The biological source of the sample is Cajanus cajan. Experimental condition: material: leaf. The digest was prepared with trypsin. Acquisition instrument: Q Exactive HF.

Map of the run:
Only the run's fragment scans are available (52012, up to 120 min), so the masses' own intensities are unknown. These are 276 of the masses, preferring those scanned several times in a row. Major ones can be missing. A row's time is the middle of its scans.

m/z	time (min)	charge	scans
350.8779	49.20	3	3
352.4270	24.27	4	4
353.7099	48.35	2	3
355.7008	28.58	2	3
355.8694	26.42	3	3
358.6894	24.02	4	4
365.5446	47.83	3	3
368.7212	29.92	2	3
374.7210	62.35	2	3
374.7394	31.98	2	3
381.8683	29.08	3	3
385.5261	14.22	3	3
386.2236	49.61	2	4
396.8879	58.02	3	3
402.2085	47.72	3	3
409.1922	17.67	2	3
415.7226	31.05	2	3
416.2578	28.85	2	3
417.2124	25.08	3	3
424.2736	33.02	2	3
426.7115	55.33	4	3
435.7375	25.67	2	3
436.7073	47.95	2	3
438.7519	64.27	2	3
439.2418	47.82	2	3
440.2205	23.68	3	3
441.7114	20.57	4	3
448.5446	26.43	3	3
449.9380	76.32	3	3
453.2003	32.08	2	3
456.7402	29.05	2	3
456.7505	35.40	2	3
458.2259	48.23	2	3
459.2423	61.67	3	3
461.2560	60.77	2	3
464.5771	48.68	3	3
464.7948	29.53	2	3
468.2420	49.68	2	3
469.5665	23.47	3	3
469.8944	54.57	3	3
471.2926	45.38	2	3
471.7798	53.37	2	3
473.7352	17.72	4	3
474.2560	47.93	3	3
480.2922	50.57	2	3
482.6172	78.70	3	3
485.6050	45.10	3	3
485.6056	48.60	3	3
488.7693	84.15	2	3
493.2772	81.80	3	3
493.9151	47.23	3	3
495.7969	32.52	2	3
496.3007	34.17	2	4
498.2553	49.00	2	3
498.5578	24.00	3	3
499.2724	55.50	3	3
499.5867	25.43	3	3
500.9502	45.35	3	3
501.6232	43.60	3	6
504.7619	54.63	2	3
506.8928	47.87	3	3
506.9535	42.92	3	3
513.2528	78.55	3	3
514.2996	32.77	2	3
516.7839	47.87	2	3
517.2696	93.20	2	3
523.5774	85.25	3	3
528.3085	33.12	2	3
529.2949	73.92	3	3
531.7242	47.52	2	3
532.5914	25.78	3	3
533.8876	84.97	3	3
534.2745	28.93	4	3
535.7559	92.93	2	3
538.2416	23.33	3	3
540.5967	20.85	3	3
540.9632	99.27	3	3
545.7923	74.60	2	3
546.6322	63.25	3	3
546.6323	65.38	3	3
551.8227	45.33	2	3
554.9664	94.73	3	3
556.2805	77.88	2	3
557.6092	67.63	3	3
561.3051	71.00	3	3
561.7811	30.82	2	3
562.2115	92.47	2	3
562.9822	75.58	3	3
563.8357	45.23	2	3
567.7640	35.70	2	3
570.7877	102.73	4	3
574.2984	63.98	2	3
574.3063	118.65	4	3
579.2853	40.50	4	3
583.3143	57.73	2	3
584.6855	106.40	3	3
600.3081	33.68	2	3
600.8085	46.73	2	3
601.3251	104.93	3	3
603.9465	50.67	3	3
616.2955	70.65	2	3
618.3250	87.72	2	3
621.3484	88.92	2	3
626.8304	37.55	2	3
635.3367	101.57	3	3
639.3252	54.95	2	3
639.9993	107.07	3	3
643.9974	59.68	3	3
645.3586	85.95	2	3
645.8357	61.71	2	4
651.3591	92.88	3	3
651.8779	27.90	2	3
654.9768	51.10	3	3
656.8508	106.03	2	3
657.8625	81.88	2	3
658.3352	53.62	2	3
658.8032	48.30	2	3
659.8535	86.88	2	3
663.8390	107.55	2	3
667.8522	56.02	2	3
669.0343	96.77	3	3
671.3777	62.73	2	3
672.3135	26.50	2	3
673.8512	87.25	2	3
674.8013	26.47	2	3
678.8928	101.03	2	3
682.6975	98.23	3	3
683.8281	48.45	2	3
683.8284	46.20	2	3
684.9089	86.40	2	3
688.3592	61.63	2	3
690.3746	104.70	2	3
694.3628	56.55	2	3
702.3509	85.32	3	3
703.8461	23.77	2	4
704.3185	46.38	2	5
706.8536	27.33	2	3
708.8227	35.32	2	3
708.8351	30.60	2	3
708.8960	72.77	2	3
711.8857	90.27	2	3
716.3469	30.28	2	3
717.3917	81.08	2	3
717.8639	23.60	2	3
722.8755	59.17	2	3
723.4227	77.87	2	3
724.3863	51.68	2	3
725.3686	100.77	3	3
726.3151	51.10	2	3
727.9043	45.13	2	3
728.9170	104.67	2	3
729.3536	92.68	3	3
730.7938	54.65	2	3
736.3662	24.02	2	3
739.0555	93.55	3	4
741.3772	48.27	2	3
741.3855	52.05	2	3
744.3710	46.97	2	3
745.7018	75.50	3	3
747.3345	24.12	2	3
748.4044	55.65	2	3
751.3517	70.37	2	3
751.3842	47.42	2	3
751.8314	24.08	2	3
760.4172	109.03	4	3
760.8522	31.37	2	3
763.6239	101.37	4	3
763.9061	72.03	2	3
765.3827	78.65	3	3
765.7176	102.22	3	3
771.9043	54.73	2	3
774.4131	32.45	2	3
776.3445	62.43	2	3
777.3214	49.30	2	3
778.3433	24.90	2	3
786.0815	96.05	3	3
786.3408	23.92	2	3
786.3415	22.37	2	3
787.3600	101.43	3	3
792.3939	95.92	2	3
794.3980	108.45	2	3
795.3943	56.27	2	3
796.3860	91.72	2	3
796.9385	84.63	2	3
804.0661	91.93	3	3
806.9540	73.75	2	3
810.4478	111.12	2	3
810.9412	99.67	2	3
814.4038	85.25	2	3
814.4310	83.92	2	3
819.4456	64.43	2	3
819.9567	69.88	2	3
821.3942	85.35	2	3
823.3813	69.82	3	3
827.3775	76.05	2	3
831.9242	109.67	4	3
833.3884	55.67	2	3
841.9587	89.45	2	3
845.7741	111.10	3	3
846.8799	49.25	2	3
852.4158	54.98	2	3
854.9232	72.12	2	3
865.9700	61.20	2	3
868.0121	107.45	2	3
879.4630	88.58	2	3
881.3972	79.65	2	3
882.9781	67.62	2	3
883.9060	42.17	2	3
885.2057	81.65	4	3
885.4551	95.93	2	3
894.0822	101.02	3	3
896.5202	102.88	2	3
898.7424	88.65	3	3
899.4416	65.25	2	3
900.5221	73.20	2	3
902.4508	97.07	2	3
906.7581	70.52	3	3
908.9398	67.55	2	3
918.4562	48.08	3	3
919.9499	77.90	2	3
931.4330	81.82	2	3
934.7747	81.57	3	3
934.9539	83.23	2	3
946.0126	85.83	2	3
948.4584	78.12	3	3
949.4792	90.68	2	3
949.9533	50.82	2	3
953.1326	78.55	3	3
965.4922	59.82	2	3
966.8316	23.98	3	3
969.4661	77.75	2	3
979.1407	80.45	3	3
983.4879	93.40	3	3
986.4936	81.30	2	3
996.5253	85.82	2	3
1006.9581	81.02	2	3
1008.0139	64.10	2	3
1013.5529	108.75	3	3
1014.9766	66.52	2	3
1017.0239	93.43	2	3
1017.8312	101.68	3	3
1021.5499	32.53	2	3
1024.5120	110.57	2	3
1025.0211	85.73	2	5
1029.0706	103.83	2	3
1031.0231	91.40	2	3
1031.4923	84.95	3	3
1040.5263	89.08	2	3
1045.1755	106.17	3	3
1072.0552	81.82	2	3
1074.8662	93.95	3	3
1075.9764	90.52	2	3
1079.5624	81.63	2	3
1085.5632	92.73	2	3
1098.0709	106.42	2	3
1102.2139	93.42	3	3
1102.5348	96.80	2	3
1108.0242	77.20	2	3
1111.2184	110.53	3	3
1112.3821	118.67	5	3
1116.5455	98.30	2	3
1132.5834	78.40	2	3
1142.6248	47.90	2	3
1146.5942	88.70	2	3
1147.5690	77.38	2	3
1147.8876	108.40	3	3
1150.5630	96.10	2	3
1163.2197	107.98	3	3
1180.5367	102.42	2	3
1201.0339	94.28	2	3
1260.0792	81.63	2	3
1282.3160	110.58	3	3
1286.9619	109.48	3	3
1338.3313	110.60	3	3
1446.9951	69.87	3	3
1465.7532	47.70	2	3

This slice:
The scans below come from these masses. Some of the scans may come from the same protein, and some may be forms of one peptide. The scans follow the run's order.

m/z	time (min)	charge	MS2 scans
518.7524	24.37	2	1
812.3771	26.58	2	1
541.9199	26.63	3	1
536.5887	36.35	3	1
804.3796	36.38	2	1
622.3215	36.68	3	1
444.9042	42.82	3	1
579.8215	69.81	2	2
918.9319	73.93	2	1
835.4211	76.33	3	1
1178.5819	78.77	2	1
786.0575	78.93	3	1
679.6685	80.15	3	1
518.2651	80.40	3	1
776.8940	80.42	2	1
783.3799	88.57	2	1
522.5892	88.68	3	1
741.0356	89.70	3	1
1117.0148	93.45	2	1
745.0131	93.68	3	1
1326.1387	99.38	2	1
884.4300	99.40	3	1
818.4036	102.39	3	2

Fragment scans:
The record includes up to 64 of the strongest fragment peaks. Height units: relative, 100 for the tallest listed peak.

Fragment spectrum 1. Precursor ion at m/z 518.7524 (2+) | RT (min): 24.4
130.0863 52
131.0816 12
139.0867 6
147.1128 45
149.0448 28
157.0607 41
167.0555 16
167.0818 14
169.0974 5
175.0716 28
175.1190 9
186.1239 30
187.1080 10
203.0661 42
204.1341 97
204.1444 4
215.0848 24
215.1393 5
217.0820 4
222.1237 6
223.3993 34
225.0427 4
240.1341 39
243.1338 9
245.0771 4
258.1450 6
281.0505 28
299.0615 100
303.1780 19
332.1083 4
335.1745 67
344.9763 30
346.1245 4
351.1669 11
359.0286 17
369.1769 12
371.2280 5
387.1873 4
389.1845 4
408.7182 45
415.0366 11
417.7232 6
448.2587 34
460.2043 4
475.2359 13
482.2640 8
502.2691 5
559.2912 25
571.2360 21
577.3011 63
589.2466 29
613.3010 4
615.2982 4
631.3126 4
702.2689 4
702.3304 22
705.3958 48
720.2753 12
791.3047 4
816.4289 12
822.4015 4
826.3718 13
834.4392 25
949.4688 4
Suggested sequence: SDEKELMGK 99%
Fragment annotation:
130.09 → y1-NH3
147.11 → y1
175.07 → a2
186.12 → y2-H2O
187.11 → y2-NH3
203.07 → b2
204.13 → y2
215.14 → int. EL-CO
217.08 → int. DE-CO
240.13 → int. EK-H2O
243.13 → int. EL
245.08 → int. DE
258.15 → int. EK
332.11 → b3
335.17 → y3
369.18 → int. EKE-H2O
371.23 → int. KEL
387.19 → int. EKE
408.72 → y7-H2O²⁺
417.72 → y7²⁺
448.26 → y4
460.20 → b4
475.24 → y8²⁺
502.27 → int. KELM
559.29 → y5-H2O
571.24 → b5-H2O
577.30 → y5
589.25 → b5
702.33 → b6
705.40 → y6
816.43 → y7-H2O
834.44 → y7
949.47 → y8

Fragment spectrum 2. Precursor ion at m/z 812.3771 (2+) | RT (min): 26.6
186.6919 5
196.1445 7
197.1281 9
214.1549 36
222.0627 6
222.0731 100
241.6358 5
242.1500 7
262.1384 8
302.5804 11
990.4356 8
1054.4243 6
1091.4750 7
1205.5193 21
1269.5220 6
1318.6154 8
Suggested sequence: QIINTC[Carbamidomethyl]M[Oxidation]NDQKDK 90%
Fragment annotation:
214.15 → a2
242.15 → b2
262.14 → y2
990.44 → y8-CH4SO
1054.42 → y8
1091.48 → y9-CH4SO
1205.52 → y10-CH4SO
1269.52 → y10

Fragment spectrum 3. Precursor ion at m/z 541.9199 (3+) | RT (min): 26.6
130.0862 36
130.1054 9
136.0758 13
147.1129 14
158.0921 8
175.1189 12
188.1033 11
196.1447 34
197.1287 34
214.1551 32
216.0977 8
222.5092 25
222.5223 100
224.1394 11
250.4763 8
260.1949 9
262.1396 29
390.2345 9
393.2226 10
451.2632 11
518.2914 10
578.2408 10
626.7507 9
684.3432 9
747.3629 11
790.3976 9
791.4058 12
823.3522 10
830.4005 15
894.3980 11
Suggested sequence: QIINTC[Carbamidomethyl]M[Oxidation]NDQKDK 99%
Fragment annotation:
130.09 → y1-NH3
147.11 → y1
214.16 → a2
224.14 → b2-H2O
262.14 → y2
390.23 → y3
451.26 → b4-H2O
518.29 → y4
578.24 → y9²⁺
626.75 → y10-NH3²⁺
747.36 → y6
830.40 → y7-CH4SO
894.40 → y7

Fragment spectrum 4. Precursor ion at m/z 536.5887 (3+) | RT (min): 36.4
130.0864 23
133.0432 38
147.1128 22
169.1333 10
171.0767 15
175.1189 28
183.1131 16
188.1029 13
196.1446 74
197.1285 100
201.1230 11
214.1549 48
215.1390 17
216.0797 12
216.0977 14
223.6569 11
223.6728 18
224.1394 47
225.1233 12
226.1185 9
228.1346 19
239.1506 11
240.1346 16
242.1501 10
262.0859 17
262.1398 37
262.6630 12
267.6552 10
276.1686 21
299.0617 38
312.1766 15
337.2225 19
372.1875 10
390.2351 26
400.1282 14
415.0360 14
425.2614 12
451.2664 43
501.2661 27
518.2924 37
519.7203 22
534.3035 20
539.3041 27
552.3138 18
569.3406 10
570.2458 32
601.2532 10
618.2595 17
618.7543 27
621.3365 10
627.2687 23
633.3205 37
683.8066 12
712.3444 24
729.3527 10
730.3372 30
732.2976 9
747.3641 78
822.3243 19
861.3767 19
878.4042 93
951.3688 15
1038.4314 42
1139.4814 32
Against scan 3, this peptide measures about 15.99 Da lighter. The peaks in common include that scan's y1, y2, y3, y4 and y6. Shifted by that mass, divided by the ion's charge: that scan's y7 to 878.40, y9²⁺ to 570.25.
Suggested sequence: QIINTC[Carbamidomethyl]MNDQKDK 99%
Fragment annotation:
130.09 → y1-NH3
133.04 → Imm-C(cam)
147.11 → y1
188.10 → int. NT-CO
214.15 → a2
216.10 → int. NT
224.14 → b2-H2O
225.12 → b2-NH3
228.13 → int. IN
242.15 → b2
262.09 → int. TC[Carbamidomethyl]
262.14 → y2
337.22 → b3-H2O
372.19 → int. DQK
390.24 → y3
451.27 → b4-H2O
501.27 → y4-NH3
518.29 → y4
519.72 → y8²⁺
552.31 → b5-H2O
570.25 → y9²⁺
618.26 → y10-H2O²⁺
618.75 → y10-NH3²⁺
627.27 → y10²⁺
633.32 → y5
683.81 → y11²⁺
712.34 → b6-H2O
729.35 → y6-H2O
730.34 → y6-NH3
747.36 → y6
861.38 → y7-NH3
878.40 → y7
1038.43 → y8
1139.48 → y9

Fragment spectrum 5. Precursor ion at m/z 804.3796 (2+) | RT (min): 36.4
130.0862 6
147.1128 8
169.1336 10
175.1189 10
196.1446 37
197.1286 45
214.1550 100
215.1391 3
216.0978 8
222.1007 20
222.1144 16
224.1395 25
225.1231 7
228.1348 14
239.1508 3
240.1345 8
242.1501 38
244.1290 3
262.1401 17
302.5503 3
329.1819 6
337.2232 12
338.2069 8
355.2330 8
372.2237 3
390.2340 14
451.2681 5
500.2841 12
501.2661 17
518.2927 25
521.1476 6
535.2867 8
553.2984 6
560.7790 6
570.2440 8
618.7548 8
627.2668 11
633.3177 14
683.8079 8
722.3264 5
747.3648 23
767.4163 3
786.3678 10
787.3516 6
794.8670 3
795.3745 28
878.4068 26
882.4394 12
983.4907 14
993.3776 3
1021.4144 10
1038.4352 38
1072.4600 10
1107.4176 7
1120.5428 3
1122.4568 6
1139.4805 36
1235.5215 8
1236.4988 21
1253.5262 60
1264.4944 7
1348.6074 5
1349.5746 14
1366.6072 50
The same neutral mass as scan 4, in a different charge state and at about the same time. The peaks in common include that scan's y5, y6, y7, y8, y9, y9²⁺, y10²⁺ and y11²⁺.
Suggested sequence: QIINTC[Carbamidomethyl]MNDQKDK 99%
Fragment annotation:
130.09 → y1-NH3
147.11 → y1
214.16 → a2
216.10 → int. NT
224.14 → b2-H2O
225.12 → b2-NH3
228.13 → int. IN
242.15 → b2
244.13 → y2-H2O
262.14 → y2
329.18 → int. INT
337.22 → b3-H2O
338.21 → b3-NH3
355.23 → b3
372.22 → y3-H2O
390.23 → y3
451.27 → b4-H2O
500.28 → y4-H2O
501.27 → y4-NH3
518.29 → y4
521.15 → int. C[Carbamidomethyl]MND
553.30 → b5-NH3
570.24 → y9²⁺
618.75 → y10-NH3²⁺
627.27 → y10²⁺
633.32 → y5
683.81 → y11²⁺
722.33 → b12-H2O²⁺
747.36 → y6
795.37 → precursor-H2O²⁺
878.41 → y7
1021.41 → y8-NH3
1038.44 → y8
1072.46 → b9-H2O
1122.46 → y9-NH3
1139.48 → y9
1235.52 → y10-H2O
1236.50 → y10-NH3
1253.53 → y10
1348.61 → y11-H2O
1349.57 → y11-NH3
1366.61 → y11

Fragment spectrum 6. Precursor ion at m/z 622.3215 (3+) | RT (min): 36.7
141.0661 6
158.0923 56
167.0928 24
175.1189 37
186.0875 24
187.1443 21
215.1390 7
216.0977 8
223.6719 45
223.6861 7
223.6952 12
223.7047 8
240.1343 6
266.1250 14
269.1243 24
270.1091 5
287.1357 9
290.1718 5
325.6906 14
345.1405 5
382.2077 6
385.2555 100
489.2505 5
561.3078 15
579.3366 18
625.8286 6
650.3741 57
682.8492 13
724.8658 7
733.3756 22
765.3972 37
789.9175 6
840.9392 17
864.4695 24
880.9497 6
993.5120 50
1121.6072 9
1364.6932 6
Suggested sequence: NATLTNEKEVDAH[Carbamidomethyl]PIR 90%
Fragment annotation:
158.09 → a2
175.12 → y1
186.09 → b2
187.14 → int. TL-CO
215.14 → int. TL
216.10 → int. TN
266.13 → int. AH[Carbamidomethyl]
269.12 → b3-H2O
270.11 → b3-NH3
287.14 → b3
290.17 → y4²⁺
325.69 → y5²⁺
345.14 → int. TNE
382.21 → b4-H2O
385.26 → y3
561.31 → y9²⁺
579.34 → y4
625.83 → y10²⁺
650.37 → y5
682.85 → y11²⁺
724.87 → y12-NH3²⁺
733.38 → y12²⁺
765.40 → y6
789.92 → y13²⁺
864.47 → y7
993.51 → y8
1121.61 → y9
1364.69 → y11

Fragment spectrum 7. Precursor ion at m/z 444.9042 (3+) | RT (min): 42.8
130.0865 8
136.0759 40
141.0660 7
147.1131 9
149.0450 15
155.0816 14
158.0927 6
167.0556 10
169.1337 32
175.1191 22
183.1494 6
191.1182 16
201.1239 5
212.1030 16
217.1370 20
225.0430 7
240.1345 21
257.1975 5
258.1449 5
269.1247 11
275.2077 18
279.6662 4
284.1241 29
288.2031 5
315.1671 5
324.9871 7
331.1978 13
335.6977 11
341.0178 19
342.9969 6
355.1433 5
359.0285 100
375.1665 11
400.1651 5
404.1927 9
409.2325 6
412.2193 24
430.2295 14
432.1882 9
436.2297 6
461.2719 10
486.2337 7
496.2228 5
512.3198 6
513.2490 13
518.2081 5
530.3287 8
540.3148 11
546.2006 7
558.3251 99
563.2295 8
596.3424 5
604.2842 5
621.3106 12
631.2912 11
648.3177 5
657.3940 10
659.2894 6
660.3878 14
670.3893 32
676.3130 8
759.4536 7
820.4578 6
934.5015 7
Suggested sequence: IMGPNYVPGEKK 99%
Fragment annotation:
130.09 → y1-NH3
136.08 → Imm-Y
147.11 → y1
217.14 → a2
257.20 → y2-H2O
269.12 → int. GPN
275.21 → y2
279.67 → y5²⁺
284.12 → int. PGE
315.17 → int. GEK
375.17 → int. PNY
400.17 → int. MGPN
412.22 → int. PGEK
432.19 → int. GPNY
461.27 → y4
496.22 → b5-NH3
513.25 → b5
540.31 → y5-H2O
558.33 → y5
648.32 → a6
657.39 → y6
659.29 → b6-NH3
676.31 → b6
820.46 → y7
934.50 → y8

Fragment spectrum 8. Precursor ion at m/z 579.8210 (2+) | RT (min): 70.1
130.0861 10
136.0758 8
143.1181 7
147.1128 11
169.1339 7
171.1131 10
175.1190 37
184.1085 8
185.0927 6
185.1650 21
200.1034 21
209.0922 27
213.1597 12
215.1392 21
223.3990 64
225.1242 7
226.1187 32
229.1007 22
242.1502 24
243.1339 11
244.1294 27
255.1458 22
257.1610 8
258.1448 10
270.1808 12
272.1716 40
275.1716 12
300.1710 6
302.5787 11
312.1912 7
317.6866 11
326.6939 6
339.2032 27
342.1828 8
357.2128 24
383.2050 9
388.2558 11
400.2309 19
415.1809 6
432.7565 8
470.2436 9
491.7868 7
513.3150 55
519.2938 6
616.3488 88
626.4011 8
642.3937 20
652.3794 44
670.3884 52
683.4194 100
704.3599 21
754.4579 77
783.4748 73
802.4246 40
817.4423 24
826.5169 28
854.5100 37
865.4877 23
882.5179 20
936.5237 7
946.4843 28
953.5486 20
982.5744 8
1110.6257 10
Suggested sequence: DKLWPMLQK 99%
Fragment annotation:
130.09 → y1-NH3
147.11 → y1
226.12 → b2-H2O
244.13 → b2
257.16 → y2-H2O
258.14 → y2-NH3
275.17 → y2
339.20 → b3-H2O
342.18 → int. PML
357.21 → b3
388.26 → y3
415.18 → int. WPM
470.24 → int. PMLQ
519.29 → y4
616.35 → y5
802.42 → y6
Likely co-fragmented peptide: RPITTTLAQAGLLQPR (3+), giving y1 175.12, y2 272.17, y3 400.23, y4 513.32, y5 626.40, b6 670.39, y6 683.42, y7 754.46, b7 783.47, b8 854.51, y8 882.52, y9 953.55, b9 982.57, b11 1110.63

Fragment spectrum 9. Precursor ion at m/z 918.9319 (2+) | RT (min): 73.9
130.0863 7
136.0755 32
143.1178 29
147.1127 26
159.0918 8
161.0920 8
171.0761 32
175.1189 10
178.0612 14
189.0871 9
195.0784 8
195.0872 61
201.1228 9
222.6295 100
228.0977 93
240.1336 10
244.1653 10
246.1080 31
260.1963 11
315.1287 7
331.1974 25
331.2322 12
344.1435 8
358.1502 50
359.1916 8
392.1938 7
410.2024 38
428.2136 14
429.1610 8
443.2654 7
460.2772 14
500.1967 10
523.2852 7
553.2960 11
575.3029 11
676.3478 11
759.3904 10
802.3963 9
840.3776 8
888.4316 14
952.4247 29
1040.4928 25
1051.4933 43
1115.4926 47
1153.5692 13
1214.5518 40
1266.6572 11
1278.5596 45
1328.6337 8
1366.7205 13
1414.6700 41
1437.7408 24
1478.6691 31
Suggested sequence: STGISLYYEM[Oxidation]TDEALK 99%
Fragment annotation:
130.09 → y1-NH3
136.08 → Imm-Y
147.11 → y1
161.09 → a2
171.08 → b2-H2O
189.09 → b2
201.12 → int. IS
228.10 → b3-H2O
246.11 → b3
260.20 → y2
331.20 → a4
331.23 → y3
359.19 → b4
428.21 → b5-H2O
460.28 → y4
575.30 → y5
676.35 → y6
759.39 → y7-CH4SO
888.43 → y8-CH4SO
952.42 → y8
1051.49 → y9-CH4SO
1115.49 → y9
1214.55 → y10-CH4SO
1278.56 → y10
1414.67 → y12-CH4SO
1478.67 → y12

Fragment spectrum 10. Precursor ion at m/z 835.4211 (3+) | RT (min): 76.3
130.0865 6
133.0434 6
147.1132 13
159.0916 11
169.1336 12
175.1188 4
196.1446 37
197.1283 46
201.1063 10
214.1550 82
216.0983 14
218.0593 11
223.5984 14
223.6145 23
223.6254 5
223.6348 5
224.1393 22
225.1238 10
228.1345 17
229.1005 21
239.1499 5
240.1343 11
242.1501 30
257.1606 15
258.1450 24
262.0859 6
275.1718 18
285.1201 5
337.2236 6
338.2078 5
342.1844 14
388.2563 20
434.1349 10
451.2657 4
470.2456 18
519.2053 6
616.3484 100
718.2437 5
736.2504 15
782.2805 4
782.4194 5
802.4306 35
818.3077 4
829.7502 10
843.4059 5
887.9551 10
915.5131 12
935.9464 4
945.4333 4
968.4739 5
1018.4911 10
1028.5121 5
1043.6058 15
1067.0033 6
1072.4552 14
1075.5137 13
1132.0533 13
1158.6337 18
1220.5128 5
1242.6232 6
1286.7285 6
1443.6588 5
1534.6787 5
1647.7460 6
Relative to scan 5, this peptide measures about 896.50 Da heavier. Shared peaks include scan 5's b2 and y1. Shifted by that mass, divided by the ion's charge: scan 5's y2 to 1158.63 (y9 here), y3 to 1286.73 (y10 here), y9²⁺ to 1018.49 (y16²⁺ here), y10²⁺ to 1075.51 (y17²⁺ here), y11²⁺ to 1132.05 (y18²⁺ here).
Suggested sequence: QIINTC[Carbamidomethyl]MNDQKDKLWPMLQK 99%
Fragment annotation:
130.09 → y1-NH3
133.04 → Imm-C(cam)
147.11 → y1
159.09 → Imm-W
201.11 → int. PM-CO
214.16 → a2
216.10 → int. NT
224.14 → b2-H2O
225.12 → b2-NH3
228.13 → int. IN
229.10 → int. PM
242.15 → b2
257.16 → y2-H2O
258.15 → y2-NH3
262.09 → int. TC[Carbamidomethyl]
275.17 → y2
337.22 → b3-H2O
338.21 → b3-NH3
342.18 → int. PML
388.26 → y3
451.27 → b4-H2O
470.25 → int. PMLQ
616.35 → y5
802.43 → y6
829.75 → precursor-NH3³⁺
843.41 → b14-NH3²⁺
887.96 → y14²⁺
915.51 → y7
935.95 → b15-H2O²⁺
1018.49 → y16²⁺
1043.61 → y8
1067.00 → y17-NH3²⁺
1072.46 → b9-H2O
1075.51 → y17²⁺
1132.05 → y18²⁺
1158.63 → y9
1286.73 → y10

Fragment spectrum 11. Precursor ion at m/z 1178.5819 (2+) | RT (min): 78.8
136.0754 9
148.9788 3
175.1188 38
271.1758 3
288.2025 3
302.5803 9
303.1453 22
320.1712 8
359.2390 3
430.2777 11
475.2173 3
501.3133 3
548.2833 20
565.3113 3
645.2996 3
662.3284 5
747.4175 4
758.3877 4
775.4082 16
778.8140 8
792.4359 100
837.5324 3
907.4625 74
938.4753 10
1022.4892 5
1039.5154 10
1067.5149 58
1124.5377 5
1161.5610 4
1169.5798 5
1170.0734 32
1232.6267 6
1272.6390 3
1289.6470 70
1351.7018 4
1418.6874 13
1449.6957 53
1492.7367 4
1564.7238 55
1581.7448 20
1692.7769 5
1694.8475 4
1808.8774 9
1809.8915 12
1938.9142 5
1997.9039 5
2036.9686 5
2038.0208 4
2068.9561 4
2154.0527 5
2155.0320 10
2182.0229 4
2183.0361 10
Suggested sequence: YRVENLYEGPLDDQYAAAIR 99%
Fragment annotation:
136.08 → Imm-Y
175.12 → y1
271.18 → y2-NH3
288.20 → y2
303.15 → b2-NH3
320.17 → b2
359.24 → y3
430.28 → y4
501.31 → y5
548.28 → b4
645.30 → b5-NH3
662.33 → b5
747.42 → a6
758.39 → b6-NH3
775.41 → b6
792.44 → y7
907.46 → y8
938.48 → b7
1022.49 → y9
1039.52 → a8
1067.51 → b8
1124.54 → b9
1169.58 → precursor-H2O²⁺
1170.07 → precursor-NH3²⁺
1232.63 → y11
1289.65 → y12
1418.69 → y13
1449.70 → b12
1564.72 → b13
1581.74 → y14
1692.78 → b14
1694.85 → y15
1808.88 → y16
1809.89 → y16 isotope
1997.90 → b17
2068.96 → b18
2154.05 → a19
2182.02 → b19
2183.04 → b19 isotope

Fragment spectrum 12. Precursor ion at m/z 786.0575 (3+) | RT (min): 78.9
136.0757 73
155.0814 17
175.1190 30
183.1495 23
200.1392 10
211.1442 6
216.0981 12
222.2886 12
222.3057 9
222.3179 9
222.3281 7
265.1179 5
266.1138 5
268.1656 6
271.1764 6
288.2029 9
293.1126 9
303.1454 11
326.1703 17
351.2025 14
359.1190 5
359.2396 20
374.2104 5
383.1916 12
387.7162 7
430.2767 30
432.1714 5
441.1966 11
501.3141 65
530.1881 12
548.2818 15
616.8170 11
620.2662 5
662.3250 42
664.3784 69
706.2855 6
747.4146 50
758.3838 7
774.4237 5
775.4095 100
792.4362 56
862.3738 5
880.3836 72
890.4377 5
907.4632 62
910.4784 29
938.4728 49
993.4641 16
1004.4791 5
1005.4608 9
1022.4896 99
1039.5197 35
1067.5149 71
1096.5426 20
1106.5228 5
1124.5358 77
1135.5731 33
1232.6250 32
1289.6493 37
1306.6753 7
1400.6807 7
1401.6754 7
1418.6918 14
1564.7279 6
Same neutral mass as scan 11, in a different charge state and at about the same time. The peaks in common include scan 11's y4, y5, y7, y8, y9, y11, y12 and y13.
Suggested sequence: YRVENLYEGPLDDQYAAAIR 99%
Fragment annotation:
136.08 → Imm-Y
155.08 → int. GP
175.12 → y1
183.15 → int. PL-CO
211.14 → int. PL
265.12 → int. YE-CO
268.17 → int. GPL
271.18 → y2-NH3
288.20 → y2
293.11 → int. YE
303.15 → b2-NH3
326.17 → int. PLD
359.12 → int. DDQ
359.24 → y3
383.19 → int. GPLD
430.28 → y4
441.20 → int. PLDD
501.31 → y5
548.28 → b4
616.82 → y11²⁺
662.33 → b5
664.38 → y6
747.41 → a6
758.38 → b6-NH3
775.41 → b6
792.44 → y7
890.44 → y8-NH3
907.46 → y8
910.48 → a7
938.47 → b7
1004.48 → y9-H2O
1005.46 → y9-NH3
1022.49 → y9
1039.52 → a8
1067.51 → b8
1096.54 → a9
1106.52 → b9-H2O
1124.54 → b9
1135.57 → y10
1232.63 → y11
1289.65 → y12
1400.68 → y13-H2O
1401.68 → y13-NH3
1418.69 → y13
1564.73 → b13

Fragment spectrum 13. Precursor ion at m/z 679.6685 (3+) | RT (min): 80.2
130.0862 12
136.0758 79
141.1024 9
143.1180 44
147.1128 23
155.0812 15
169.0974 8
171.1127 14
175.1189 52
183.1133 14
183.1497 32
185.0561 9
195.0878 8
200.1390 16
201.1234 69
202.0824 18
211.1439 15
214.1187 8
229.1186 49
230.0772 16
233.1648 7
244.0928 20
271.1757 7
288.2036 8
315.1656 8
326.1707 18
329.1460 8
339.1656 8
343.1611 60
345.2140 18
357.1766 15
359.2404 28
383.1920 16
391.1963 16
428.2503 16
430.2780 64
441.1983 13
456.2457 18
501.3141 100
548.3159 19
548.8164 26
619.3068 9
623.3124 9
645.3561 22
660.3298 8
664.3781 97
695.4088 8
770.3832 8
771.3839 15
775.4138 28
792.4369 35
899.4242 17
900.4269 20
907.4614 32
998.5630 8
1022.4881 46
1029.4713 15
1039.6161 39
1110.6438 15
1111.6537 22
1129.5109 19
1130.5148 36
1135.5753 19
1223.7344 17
Relative to scan 11, the neutral mass is about 319.17 Da lighter. Recurring here: that scan's y1, y2, y3, y4, y5, y7, y8 and y9. Moved by the same mass: that scan's b4 to 229.12 (b2 here), b5 to 343.16 (b3 here), b6 to 456.25 (b4 here), b7 to 619.31 (b5 here).
Suggested sequence: VENLYEGPLDDQYAAAIR 99%
Fragment annotation:
136.08 → Imm-Y
155.08 → int. GP
175.12 → y1
183.15 → int. PL-CO
201.12 → a2
211.14 → int. PL
214.12 → int. AAA
229.12 → b2
244.09 → int. EN
271.18 → y2-NH3
288.20 → y2
315.17 → a3
326.17 → int. PLD
339.17 → int. ENL-H2O
343.16 → b3
357.18 → int. ENL
359.24 → y3
383.19 → int. GPLD
391.20 → int. NLY
428.25 → a4
430.28 → y4
441.20 → int. PLDD
456.25 → b4
501.31 → y5
619.31 → b5
664.38 → y6
775.41 → y7-NH3
792.44 → y7
907.46 → y8
1022.49 → y9
1135.58 → y10
Likely co-fragmented peptide: AVDNVNSIIAPALIGKDPTK (3+), giving y1 147.11, b2 171.11, y3 345.21, y6 645.36, y10 1039.62, y12 1223.73

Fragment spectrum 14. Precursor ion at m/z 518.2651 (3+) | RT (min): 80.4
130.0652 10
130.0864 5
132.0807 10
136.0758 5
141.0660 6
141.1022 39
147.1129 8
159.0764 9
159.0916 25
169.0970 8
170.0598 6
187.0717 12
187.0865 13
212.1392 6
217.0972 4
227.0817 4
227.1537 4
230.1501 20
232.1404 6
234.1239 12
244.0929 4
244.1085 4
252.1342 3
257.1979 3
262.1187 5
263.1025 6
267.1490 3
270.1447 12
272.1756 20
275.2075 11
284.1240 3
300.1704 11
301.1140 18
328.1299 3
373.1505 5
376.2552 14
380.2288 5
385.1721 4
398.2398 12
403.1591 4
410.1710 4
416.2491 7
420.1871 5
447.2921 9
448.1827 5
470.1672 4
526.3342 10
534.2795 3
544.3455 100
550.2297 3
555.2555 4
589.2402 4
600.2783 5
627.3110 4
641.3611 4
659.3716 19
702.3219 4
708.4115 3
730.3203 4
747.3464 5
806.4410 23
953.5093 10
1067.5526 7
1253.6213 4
Suggested sequence: LWGENFFDPATKK 98%
Fragment annotation:
130.09 → y1-NH3
141.10 → int. PA-CO
147.11 → y1
159.08 → int. GE-CO
159.09 → Imm-W
169.10 → int. PA
187.07 → int. GE
212.14 → int. TK-H2O
230.15 → int. TK
234.12 → int. NF-CO
244.09 → int. EN
244.11 → int. WG
252.13 → int. PAT-H2O
257.20 → y2-H2O
262.12 → int. NF
263.10 → int. FD
270.14 → int. PAT
272.18 → a2
275.21 → y2
284.12 → int. DPA
300.17 → b2
301.11 → int. GEN
373.15 → int. WGE
376.26 → y3
385.17 → int. DPAT
398.24 → int. PATK
410.17 → int. FFD
447.29 → y4
448.18 → int. GENF
526.33 → y5-H2O
534.28 → y9²⁺
544.35 → y5
600.28 → b5
627.31 → y11²⁺
641.36 → y6-H2O
659.37 → y6
730.32 → b6-NH3
747.35 → b6
806.44 → y7
953.51 → y8
1067.55 → y9
1253.62 → y11

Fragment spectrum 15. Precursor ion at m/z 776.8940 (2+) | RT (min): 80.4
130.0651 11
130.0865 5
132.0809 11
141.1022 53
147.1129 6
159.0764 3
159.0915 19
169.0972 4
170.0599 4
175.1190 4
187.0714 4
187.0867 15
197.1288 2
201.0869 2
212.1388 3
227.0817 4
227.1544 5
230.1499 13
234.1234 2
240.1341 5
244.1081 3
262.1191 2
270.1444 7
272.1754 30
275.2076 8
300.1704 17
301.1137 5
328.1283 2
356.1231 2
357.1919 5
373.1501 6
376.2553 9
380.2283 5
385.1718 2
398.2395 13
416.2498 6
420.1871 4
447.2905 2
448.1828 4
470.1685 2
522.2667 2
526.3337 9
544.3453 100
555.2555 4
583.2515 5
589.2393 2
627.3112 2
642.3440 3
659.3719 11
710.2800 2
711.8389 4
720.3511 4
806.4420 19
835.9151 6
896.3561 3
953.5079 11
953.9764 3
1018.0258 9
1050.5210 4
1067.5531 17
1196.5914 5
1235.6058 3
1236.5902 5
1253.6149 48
The same neutral mass as scan 14, at another charge and at about the same time. Shared peaks include that scan's y4, y5, y6, y7, y8, y9, y11 and y11²⁺.
Suggested sequence: LWGENFFDPATKK 99%
Fragment annotation:
130.09 → y1-NH3
141.10 → int. PA-CO
147.11 → y1
159.08 → int. GE-CO
159.09 → Imm-W
169.10 → int. PA
187.07 → int. GE
212.14 → int. TK-H2O
230.15 → int. TK
234.12 → int. NF-CO
244.11 → int. WG
262.12 → int. NF
270.14 → int. PAT
272.18 → a2
275.21 → y2
300.17 → b2
301.11 → int. GEN
357.19 → b3
373.15 → int. WGE
376.26 → y3
385.17 → int. DPAT
398.24 → int. PATK
447.29 → y4
448.18 → int. GENF
526.33 → y5-H2O
544.35 → y5
583.25 → b5-NH3
627.31 → y11²⁺
642.34 → y6-NH3
659.37 → y6
711.84 → y12-NH3²⁺
720.35 → y12²⁺
806.44 → y7
953.51 → y8
1050.52 → y9-NH3
1067.55 → y9
1196.59 → y10
1235.61 → y11-H2O
1236.59 → y11-NH3
1253.61 → y11

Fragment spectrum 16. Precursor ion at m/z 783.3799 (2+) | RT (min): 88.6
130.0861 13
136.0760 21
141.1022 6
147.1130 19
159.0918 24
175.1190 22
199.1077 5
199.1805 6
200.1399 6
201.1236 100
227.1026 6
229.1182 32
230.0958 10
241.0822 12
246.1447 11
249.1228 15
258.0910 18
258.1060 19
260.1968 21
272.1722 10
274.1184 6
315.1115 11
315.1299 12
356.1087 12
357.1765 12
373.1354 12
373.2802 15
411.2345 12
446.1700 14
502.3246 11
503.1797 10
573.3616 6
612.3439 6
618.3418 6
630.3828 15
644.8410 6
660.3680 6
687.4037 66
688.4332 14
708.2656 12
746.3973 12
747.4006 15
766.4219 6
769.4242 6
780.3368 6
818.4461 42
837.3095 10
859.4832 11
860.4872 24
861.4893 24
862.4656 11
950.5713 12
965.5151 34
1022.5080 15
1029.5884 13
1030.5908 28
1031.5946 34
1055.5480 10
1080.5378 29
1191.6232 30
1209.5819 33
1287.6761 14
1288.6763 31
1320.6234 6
Suggested sequence: DLQEDFMGGAEIIK 99%
Fragment annotation:
130.09 → y1-NH3
147.11 → y1
201.12 → a2
229.12 → b2
258.11 → int. QE
260.20 → y2
315.13 → int. GGAE
357.18 → b3
373.14 → int. QED
373.28 → y3
502.32 → y4
573.36 → y5
630.38 → y6
687.40 → y7
818.45 → y8
965.52 → y9
1080.54 → y10
1209.58 → y11
1320.62 → y12-NH3

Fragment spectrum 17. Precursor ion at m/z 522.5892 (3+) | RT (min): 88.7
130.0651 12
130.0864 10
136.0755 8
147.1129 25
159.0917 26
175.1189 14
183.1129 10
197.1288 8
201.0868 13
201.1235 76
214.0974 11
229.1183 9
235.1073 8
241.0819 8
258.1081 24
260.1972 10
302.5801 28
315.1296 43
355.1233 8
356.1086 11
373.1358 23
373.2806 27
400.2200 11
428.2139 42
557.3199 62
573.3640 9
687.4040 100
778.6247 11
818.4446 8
Same neutral mass as scan 16, at another charge and at about the same time. The peaks in common include scan 16's b2, y1, y2, y3, y5, y7 and y8.
Suggested sequence: DLQEDFMGGAEIIK 99%
Fragment annotation:
130.09 → y1-NH3
147.11 → y1
201.09 → int. AE
201.12 → a2
229.12 → b2
258.11 → int. QE
260.20 → y2
315.13 → int. GGAE
355.12 → int. QED-H2O
373.14 → int. QED
373.28 → y3
573.36 → y5
687.40 → y7
818.44 → y8

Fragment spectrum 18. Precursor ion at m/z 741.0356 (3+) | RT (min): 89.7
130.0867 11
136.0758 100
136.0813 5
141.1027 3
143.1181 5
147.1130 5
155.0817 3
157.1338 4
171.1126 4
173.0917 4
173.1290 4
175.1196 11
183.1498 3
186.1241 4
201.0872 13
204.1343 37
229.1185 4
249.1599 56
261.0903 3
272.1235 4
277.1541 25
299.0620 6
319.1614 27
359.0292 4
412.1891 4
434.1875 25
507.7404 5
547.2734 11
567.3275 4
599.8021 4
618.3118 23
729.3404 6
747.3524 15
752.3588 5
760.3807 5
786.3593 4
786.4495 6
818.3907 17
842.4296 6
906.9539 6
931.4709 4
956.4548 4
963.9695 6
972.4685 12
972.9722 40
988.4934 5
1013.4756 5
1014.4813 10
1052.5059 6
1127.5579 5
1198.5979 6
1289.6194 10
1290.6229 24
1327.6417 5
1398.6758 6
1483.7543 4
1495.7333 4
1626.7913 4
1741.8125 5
Suggested sequence: LYMEARPLEEGLAEAIDDGK via the M+1 peak 99%
Fragment annotation:
130.09 → y1-NH3
136.08 → Imm-Y
143.12 → int. GL-CO
147.11 → y1
171.11 → int. GL
173.09 → int. EA-CO
186.12 → y2-H2O
201.09 → int. EA
204.13 → y2
229.12 → int. ID
249.16 → a2
261.09 → int. ME
272.12 → int. AEA
277.15 → b2
319.16 → y3
434.19 → y4
547.27 → y5
618.31 → y6
729.34 → y7-H2O
747.35 → y7
818.39 → y8
842.43 → y16²⁺
906.95 → y17²⁺
931.47 → y9
963.97 → y18-NH3²⁺
972.47 → y18²⁺
972.97 → y18²⁺ isotope
988.49 → y10
1289.62 → b11
1290.62 → b11 isotope

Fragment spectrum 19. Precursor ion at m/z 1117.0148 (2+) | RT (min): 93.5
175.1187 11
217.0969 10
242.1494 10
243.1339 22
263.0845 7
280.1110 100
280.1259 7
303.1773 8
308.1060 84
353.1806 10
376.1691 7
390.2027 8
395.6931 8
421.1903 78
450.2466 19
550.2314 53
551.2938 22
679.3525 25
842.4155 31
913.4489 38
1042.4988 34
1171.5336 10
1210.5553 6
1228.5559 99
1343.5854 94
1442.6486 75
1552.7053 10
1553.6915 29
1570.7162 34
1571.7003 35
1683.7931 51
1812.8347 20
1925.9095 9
Suggested sequence: C[Carbamidomethyl]FLELQVDGEEAYQTFQR 99%
Fragment annotation:
175.12 → y1
242.15 → int. LQ
243.13 → int. LE
280.11 → a2
303.18 → y2
308.11 → b2
390.20 → int. FLE
421.19 → b3
450.25 → y3
550.23 → b4
551.29 → y4
679.35 → y5
842.42 → y6
913.45 → y7
1042.50 → y8
1171.53 → y9
1210.56 → y10-H2O
1228.56 → y10
1343.59 → y11
1442.65 → y12
1552.71 → y13-H2O
1553.69 → y13-NH3
1570.72 → y13
1683.79 → y14
1812.83 → y15
1925.91 → y16

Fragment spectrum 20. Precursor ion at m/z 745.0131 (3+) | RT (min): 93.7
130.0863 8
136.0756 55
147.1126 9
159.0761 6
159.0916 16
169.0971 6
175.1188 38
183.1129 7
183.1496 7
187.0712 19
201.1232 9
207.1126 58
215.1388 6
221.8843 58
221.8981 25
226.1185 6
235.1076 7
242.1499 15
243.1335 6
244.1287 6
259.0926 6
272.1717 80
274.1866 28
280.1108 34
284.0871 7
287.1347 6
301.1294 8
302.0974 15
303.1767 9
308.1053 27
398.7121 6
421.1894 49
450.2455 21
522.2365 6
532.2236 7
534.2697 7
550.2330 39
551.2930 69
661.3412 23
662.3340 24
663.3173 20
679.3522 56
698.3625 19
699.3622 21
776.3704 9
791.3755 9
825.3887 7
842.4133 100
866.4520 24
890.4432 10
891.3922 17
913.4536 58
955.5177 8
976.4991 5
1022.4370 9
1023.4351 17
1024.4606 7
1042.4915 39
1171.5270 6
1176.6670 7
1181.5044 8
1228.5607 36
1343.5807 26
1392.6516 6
Same neutral mass as scan 19, in a different charge state and at about the same time. The peaks in common include scan 19's y4, y5, y6, y7, y8, y9, y10 and y11.
Suggested sequence: C[Carbamidomethyl]FLELQVDGEEAYQTFQR 99%
Fragment annotation:
136.08 → Imm-Y
159.08 → int. GE-CO
175.12 → y1
187.07 → int. GE
207.11 → int. AY-CO
215.14 → int. LE-CO
235.11 → int. AY
242.15 → int. LQ
243.13 → int. LE
259.09 → int. EE
280.11 → a2
284.09 → int. DGE-H2O
302.10 → int. DGE
303.18 → y2
308.11 → b2
421.19 → b3
450.25 → y3
522.24 → a4
532.22 → b4-H2O
534.27 → y4-NH3
550.23 → b4
551.29 → y4
661.34 → y5-H2O
663.32 → b5
679.35 → y5
791.38 → b6
825.39 → y6-NH3
842.41 → y6
890.44 → b7
913.45 → y7
1042.49 → y8
1171.53 → y9
1228.56 → y10
1343.58 → y11

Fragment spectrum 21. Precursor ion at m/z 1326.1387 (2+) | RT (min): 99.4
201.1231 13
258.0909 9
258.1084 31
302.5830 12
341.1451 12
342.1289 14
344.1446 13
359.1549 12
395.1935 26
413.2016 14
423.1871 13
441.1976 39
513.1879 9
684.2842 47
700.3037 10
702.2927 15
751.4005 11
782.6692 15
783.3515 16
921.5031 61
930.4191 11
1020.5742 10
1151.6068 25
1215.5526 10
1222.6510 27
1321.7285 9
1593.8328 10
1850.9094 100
Suggested sequence: QETVEDVPC[Carbamidomethyl]GNTVAMVGLDQFITK 90%
Fragment annotation:
201.12 → int. TV
258.09 → int. PC[Carbamidomethyl]
258.11 → b2
341.15 → b3-H2O
342.13 → b3-NH3
344.14 → int. VED
359.15 → b3
441.20 → b4-NH3
684.28 → b6-H2O
702.29 → b6
751.40 → y6
783.35 → b7-H2O
921.50 → y8
1020.57 → y9
1151.61 → y10
1222.65 → y11
1321.73 → y12
1593.83 → y15
1850.91 → y17

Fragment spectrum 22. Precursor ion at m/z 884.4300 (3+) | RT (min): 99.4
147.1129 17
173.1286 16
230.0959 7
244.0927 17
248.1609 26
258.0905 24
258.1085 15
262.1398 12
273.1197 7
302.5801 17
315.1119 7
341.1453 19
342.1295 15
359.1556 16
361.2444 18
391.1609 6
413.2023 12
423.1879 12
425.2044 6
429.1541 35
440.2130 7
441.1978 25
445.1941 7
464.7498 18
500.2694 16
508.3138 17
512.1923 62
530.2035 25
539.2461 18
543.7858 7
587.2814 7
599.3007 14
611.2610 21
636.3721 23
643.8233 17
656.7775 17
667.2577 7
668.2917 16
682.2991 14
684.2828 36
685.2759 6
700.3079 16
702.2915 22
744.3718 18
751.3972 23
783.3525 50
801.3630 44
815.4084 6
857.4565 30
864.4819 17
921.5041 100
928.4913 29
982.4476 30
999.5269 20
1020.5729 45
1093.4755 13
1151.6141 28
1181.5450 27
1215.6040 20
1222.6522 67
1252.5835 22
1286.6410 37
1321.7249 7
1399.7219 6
Same neutral mass as scan 21, at another charge and at about the same time. Shared peaks include that scan's b3, b6, y6, y8, y9, y10, y11 and y12.
Suggested sequence: QETVEDVPC[Carbamidomethyl]GNTVAMVGLDQFITK 99%
Fragment annotation:
147.11 → y1
230.10 → int. PC[Carbamidomethyl]-CO
244.09 → int. DQ
248.16 → y2
258.09 → int. PC[Carbamidomethyl]
258.11 → b2
273.12 → int. GNT
315.11 → int. PC[Carbamidomethyl]G
341.15 → b3-H2O
342.13 → b3-NH3
359.16 → b3
361.24 → y3
391.16 → int. DQF
429.15 → int. PC[Carbamidomethyl]GN
440.21 → b4-H2O
441.20 → b4-NH3
445.19 → int. TVED
508.31 → y4
530.20 → int. PC[Carbamidomethyl]GNT
636.37 → y5
684.28 → b6-H2O
702.29 → b6
751.40 → y6
783.35 → b7-H2O
801.36 → b7
864.48 → y7
921.50 → y8
1020.57 → y9
1151.61 → y10
1222.65 → y11
1321.72 → y12

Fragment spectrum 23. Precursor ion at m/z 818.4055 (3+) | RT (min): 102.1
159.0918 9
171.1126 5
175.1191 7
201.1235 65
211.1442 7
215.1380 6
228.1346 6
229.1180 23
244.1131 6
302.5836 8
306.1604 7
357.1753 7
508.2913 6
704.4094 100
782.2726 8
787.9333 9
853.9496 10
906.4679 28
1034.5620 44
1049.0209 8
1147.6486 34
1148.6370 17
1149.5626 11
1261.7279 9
Against scan 17, the neutral mass is about 887.45 Da heavier. The peaks in common include scan 17's b2. Shifted by that mass: that scan's y1 to 1034.56 (y9 here), y2 to 1147.65 (y10 here).
Suggested sequence: DLQEDFMGGAEIIKSDPVVSFR 90%
Fragment annotation:
175.12 → y1
201.12 → a2
229.12 → b2
357.18 → b3
508.29 → y4
704.41 → y6
787.93 → y15²⁺
906.47 → y8
1034.56 → y9
1049.02 → y19²⁺
1147.65 → y10

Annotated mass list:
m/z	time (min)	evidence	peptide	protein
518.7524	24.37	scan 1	SDEKELMGK	Elongation factor 2 (A0A151S2W2)
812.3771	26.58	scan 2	QIINTC[Carbamidomethyl]M[Oxidation]NDQKDK	Elongation factor 2 (A0A151S2W2)
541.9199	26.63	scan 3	QIINTC[Carbamidomethyl]M[Oxidation]NDQKDK	Elongation factor 2 (A0A151S2W2)
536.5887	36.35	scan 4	QIINTC[Carbamidomethyl]MNDQKDK	Elongation factor 2 (A0A151S2W2)
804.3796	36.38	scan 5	QIINTC[Carbamidomethyl]MNDQKDK	Elongation factor 2 (A0A151S2W2)
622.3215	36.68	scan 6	NATLTNEKEVDAH[Carbamidomethyl]PIR	Elongation factor 2 (A0A151S2W2)
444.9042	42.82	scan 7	IMGPNYVPGEKK	Elongation factor 2 (A0A151S2W2)
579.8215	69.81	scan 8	DKLWPMLQK	Elongation factor 2 (A0A151S2W2)
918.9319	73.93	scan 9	STGISLYYEM[Oxidation]TDEALK	Elongation factor 2 (A0A151S2W2)
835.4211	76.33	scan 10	QIINTC[Carbamidomethyl]MNDQKDKLWPMLQK	Elongation factor 2 (A0A151S2W2)
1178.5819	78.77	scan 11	YRVENLYEGPLDDQYAAAIR	Elongation factor 2 (A0A151S2W2)
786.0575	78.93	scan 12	YRVENLYEGPLDDQYAAAIR	Elongation factor 2 (A0A151S2W2)
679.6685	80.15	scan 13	VENLYEGPLDDQYAAAIR	Elongation factor 2 (A0A151S2W2)
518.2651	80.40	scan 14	LWGENFFDPATKK	Elongation factor 2 (A0A151S2W2)
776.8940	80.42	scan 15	LWGENFFDPATKK	Elongation factor 2 (A0A151S2W2)
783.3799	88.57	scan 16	DLQEDFMGGAEIIK	Elongation factor 2 (A0A151S2W2)
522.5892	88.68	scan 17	DLQEDFMGGAEIIK	Elongation factor 2 (A0A151S2W2)
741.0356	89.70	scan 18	LYMEARPLEEGLAEAIDDGK via the M+1 peak	Elongation factor 2 (A0A151S2W2)
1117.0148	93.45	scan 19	C[Carbamidomethyl]FLELQVDGEEAYQTFQR	Elongation factor 2 (A0A151S2W2)
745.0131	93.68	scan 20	C[Carbamidomethyl]FLELQVDGEEAYQTFQR	Elongation factor 2 (A0A151S2W2)
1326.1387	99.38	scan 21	QETVEDVPC[Carbamidomethyl]GNTVAMVGLDQFITK	Elongation factor 2 (A0A151S2W2)
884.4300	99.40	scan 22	QETVEDVPC[Carbamidomethyl]GNTVAMVGLDQFITK	Elongation factor 2 (A0A151S2W2)
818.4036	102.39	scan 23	DLQEDFMGGAEIIKSDPVVSFR	Elongation factor 2 (A0A151S2W2)

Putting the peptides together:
- Scans 1, 2, 3, 4, 5, 6, 7, 8, 9, 10, 11, 12, 13, 14, 15, 16, 17, 18, 19, 20, 21, 22 and 23: 15 peptides of Elongation factor 2 (KK1_029179, A0A151S2W2). These scans cover residues 60-75, 151-168, 232-244, 269-288, 295-303, 337-356, 399-410, 428-467, 532-553 and 575-594 of its 831 residues.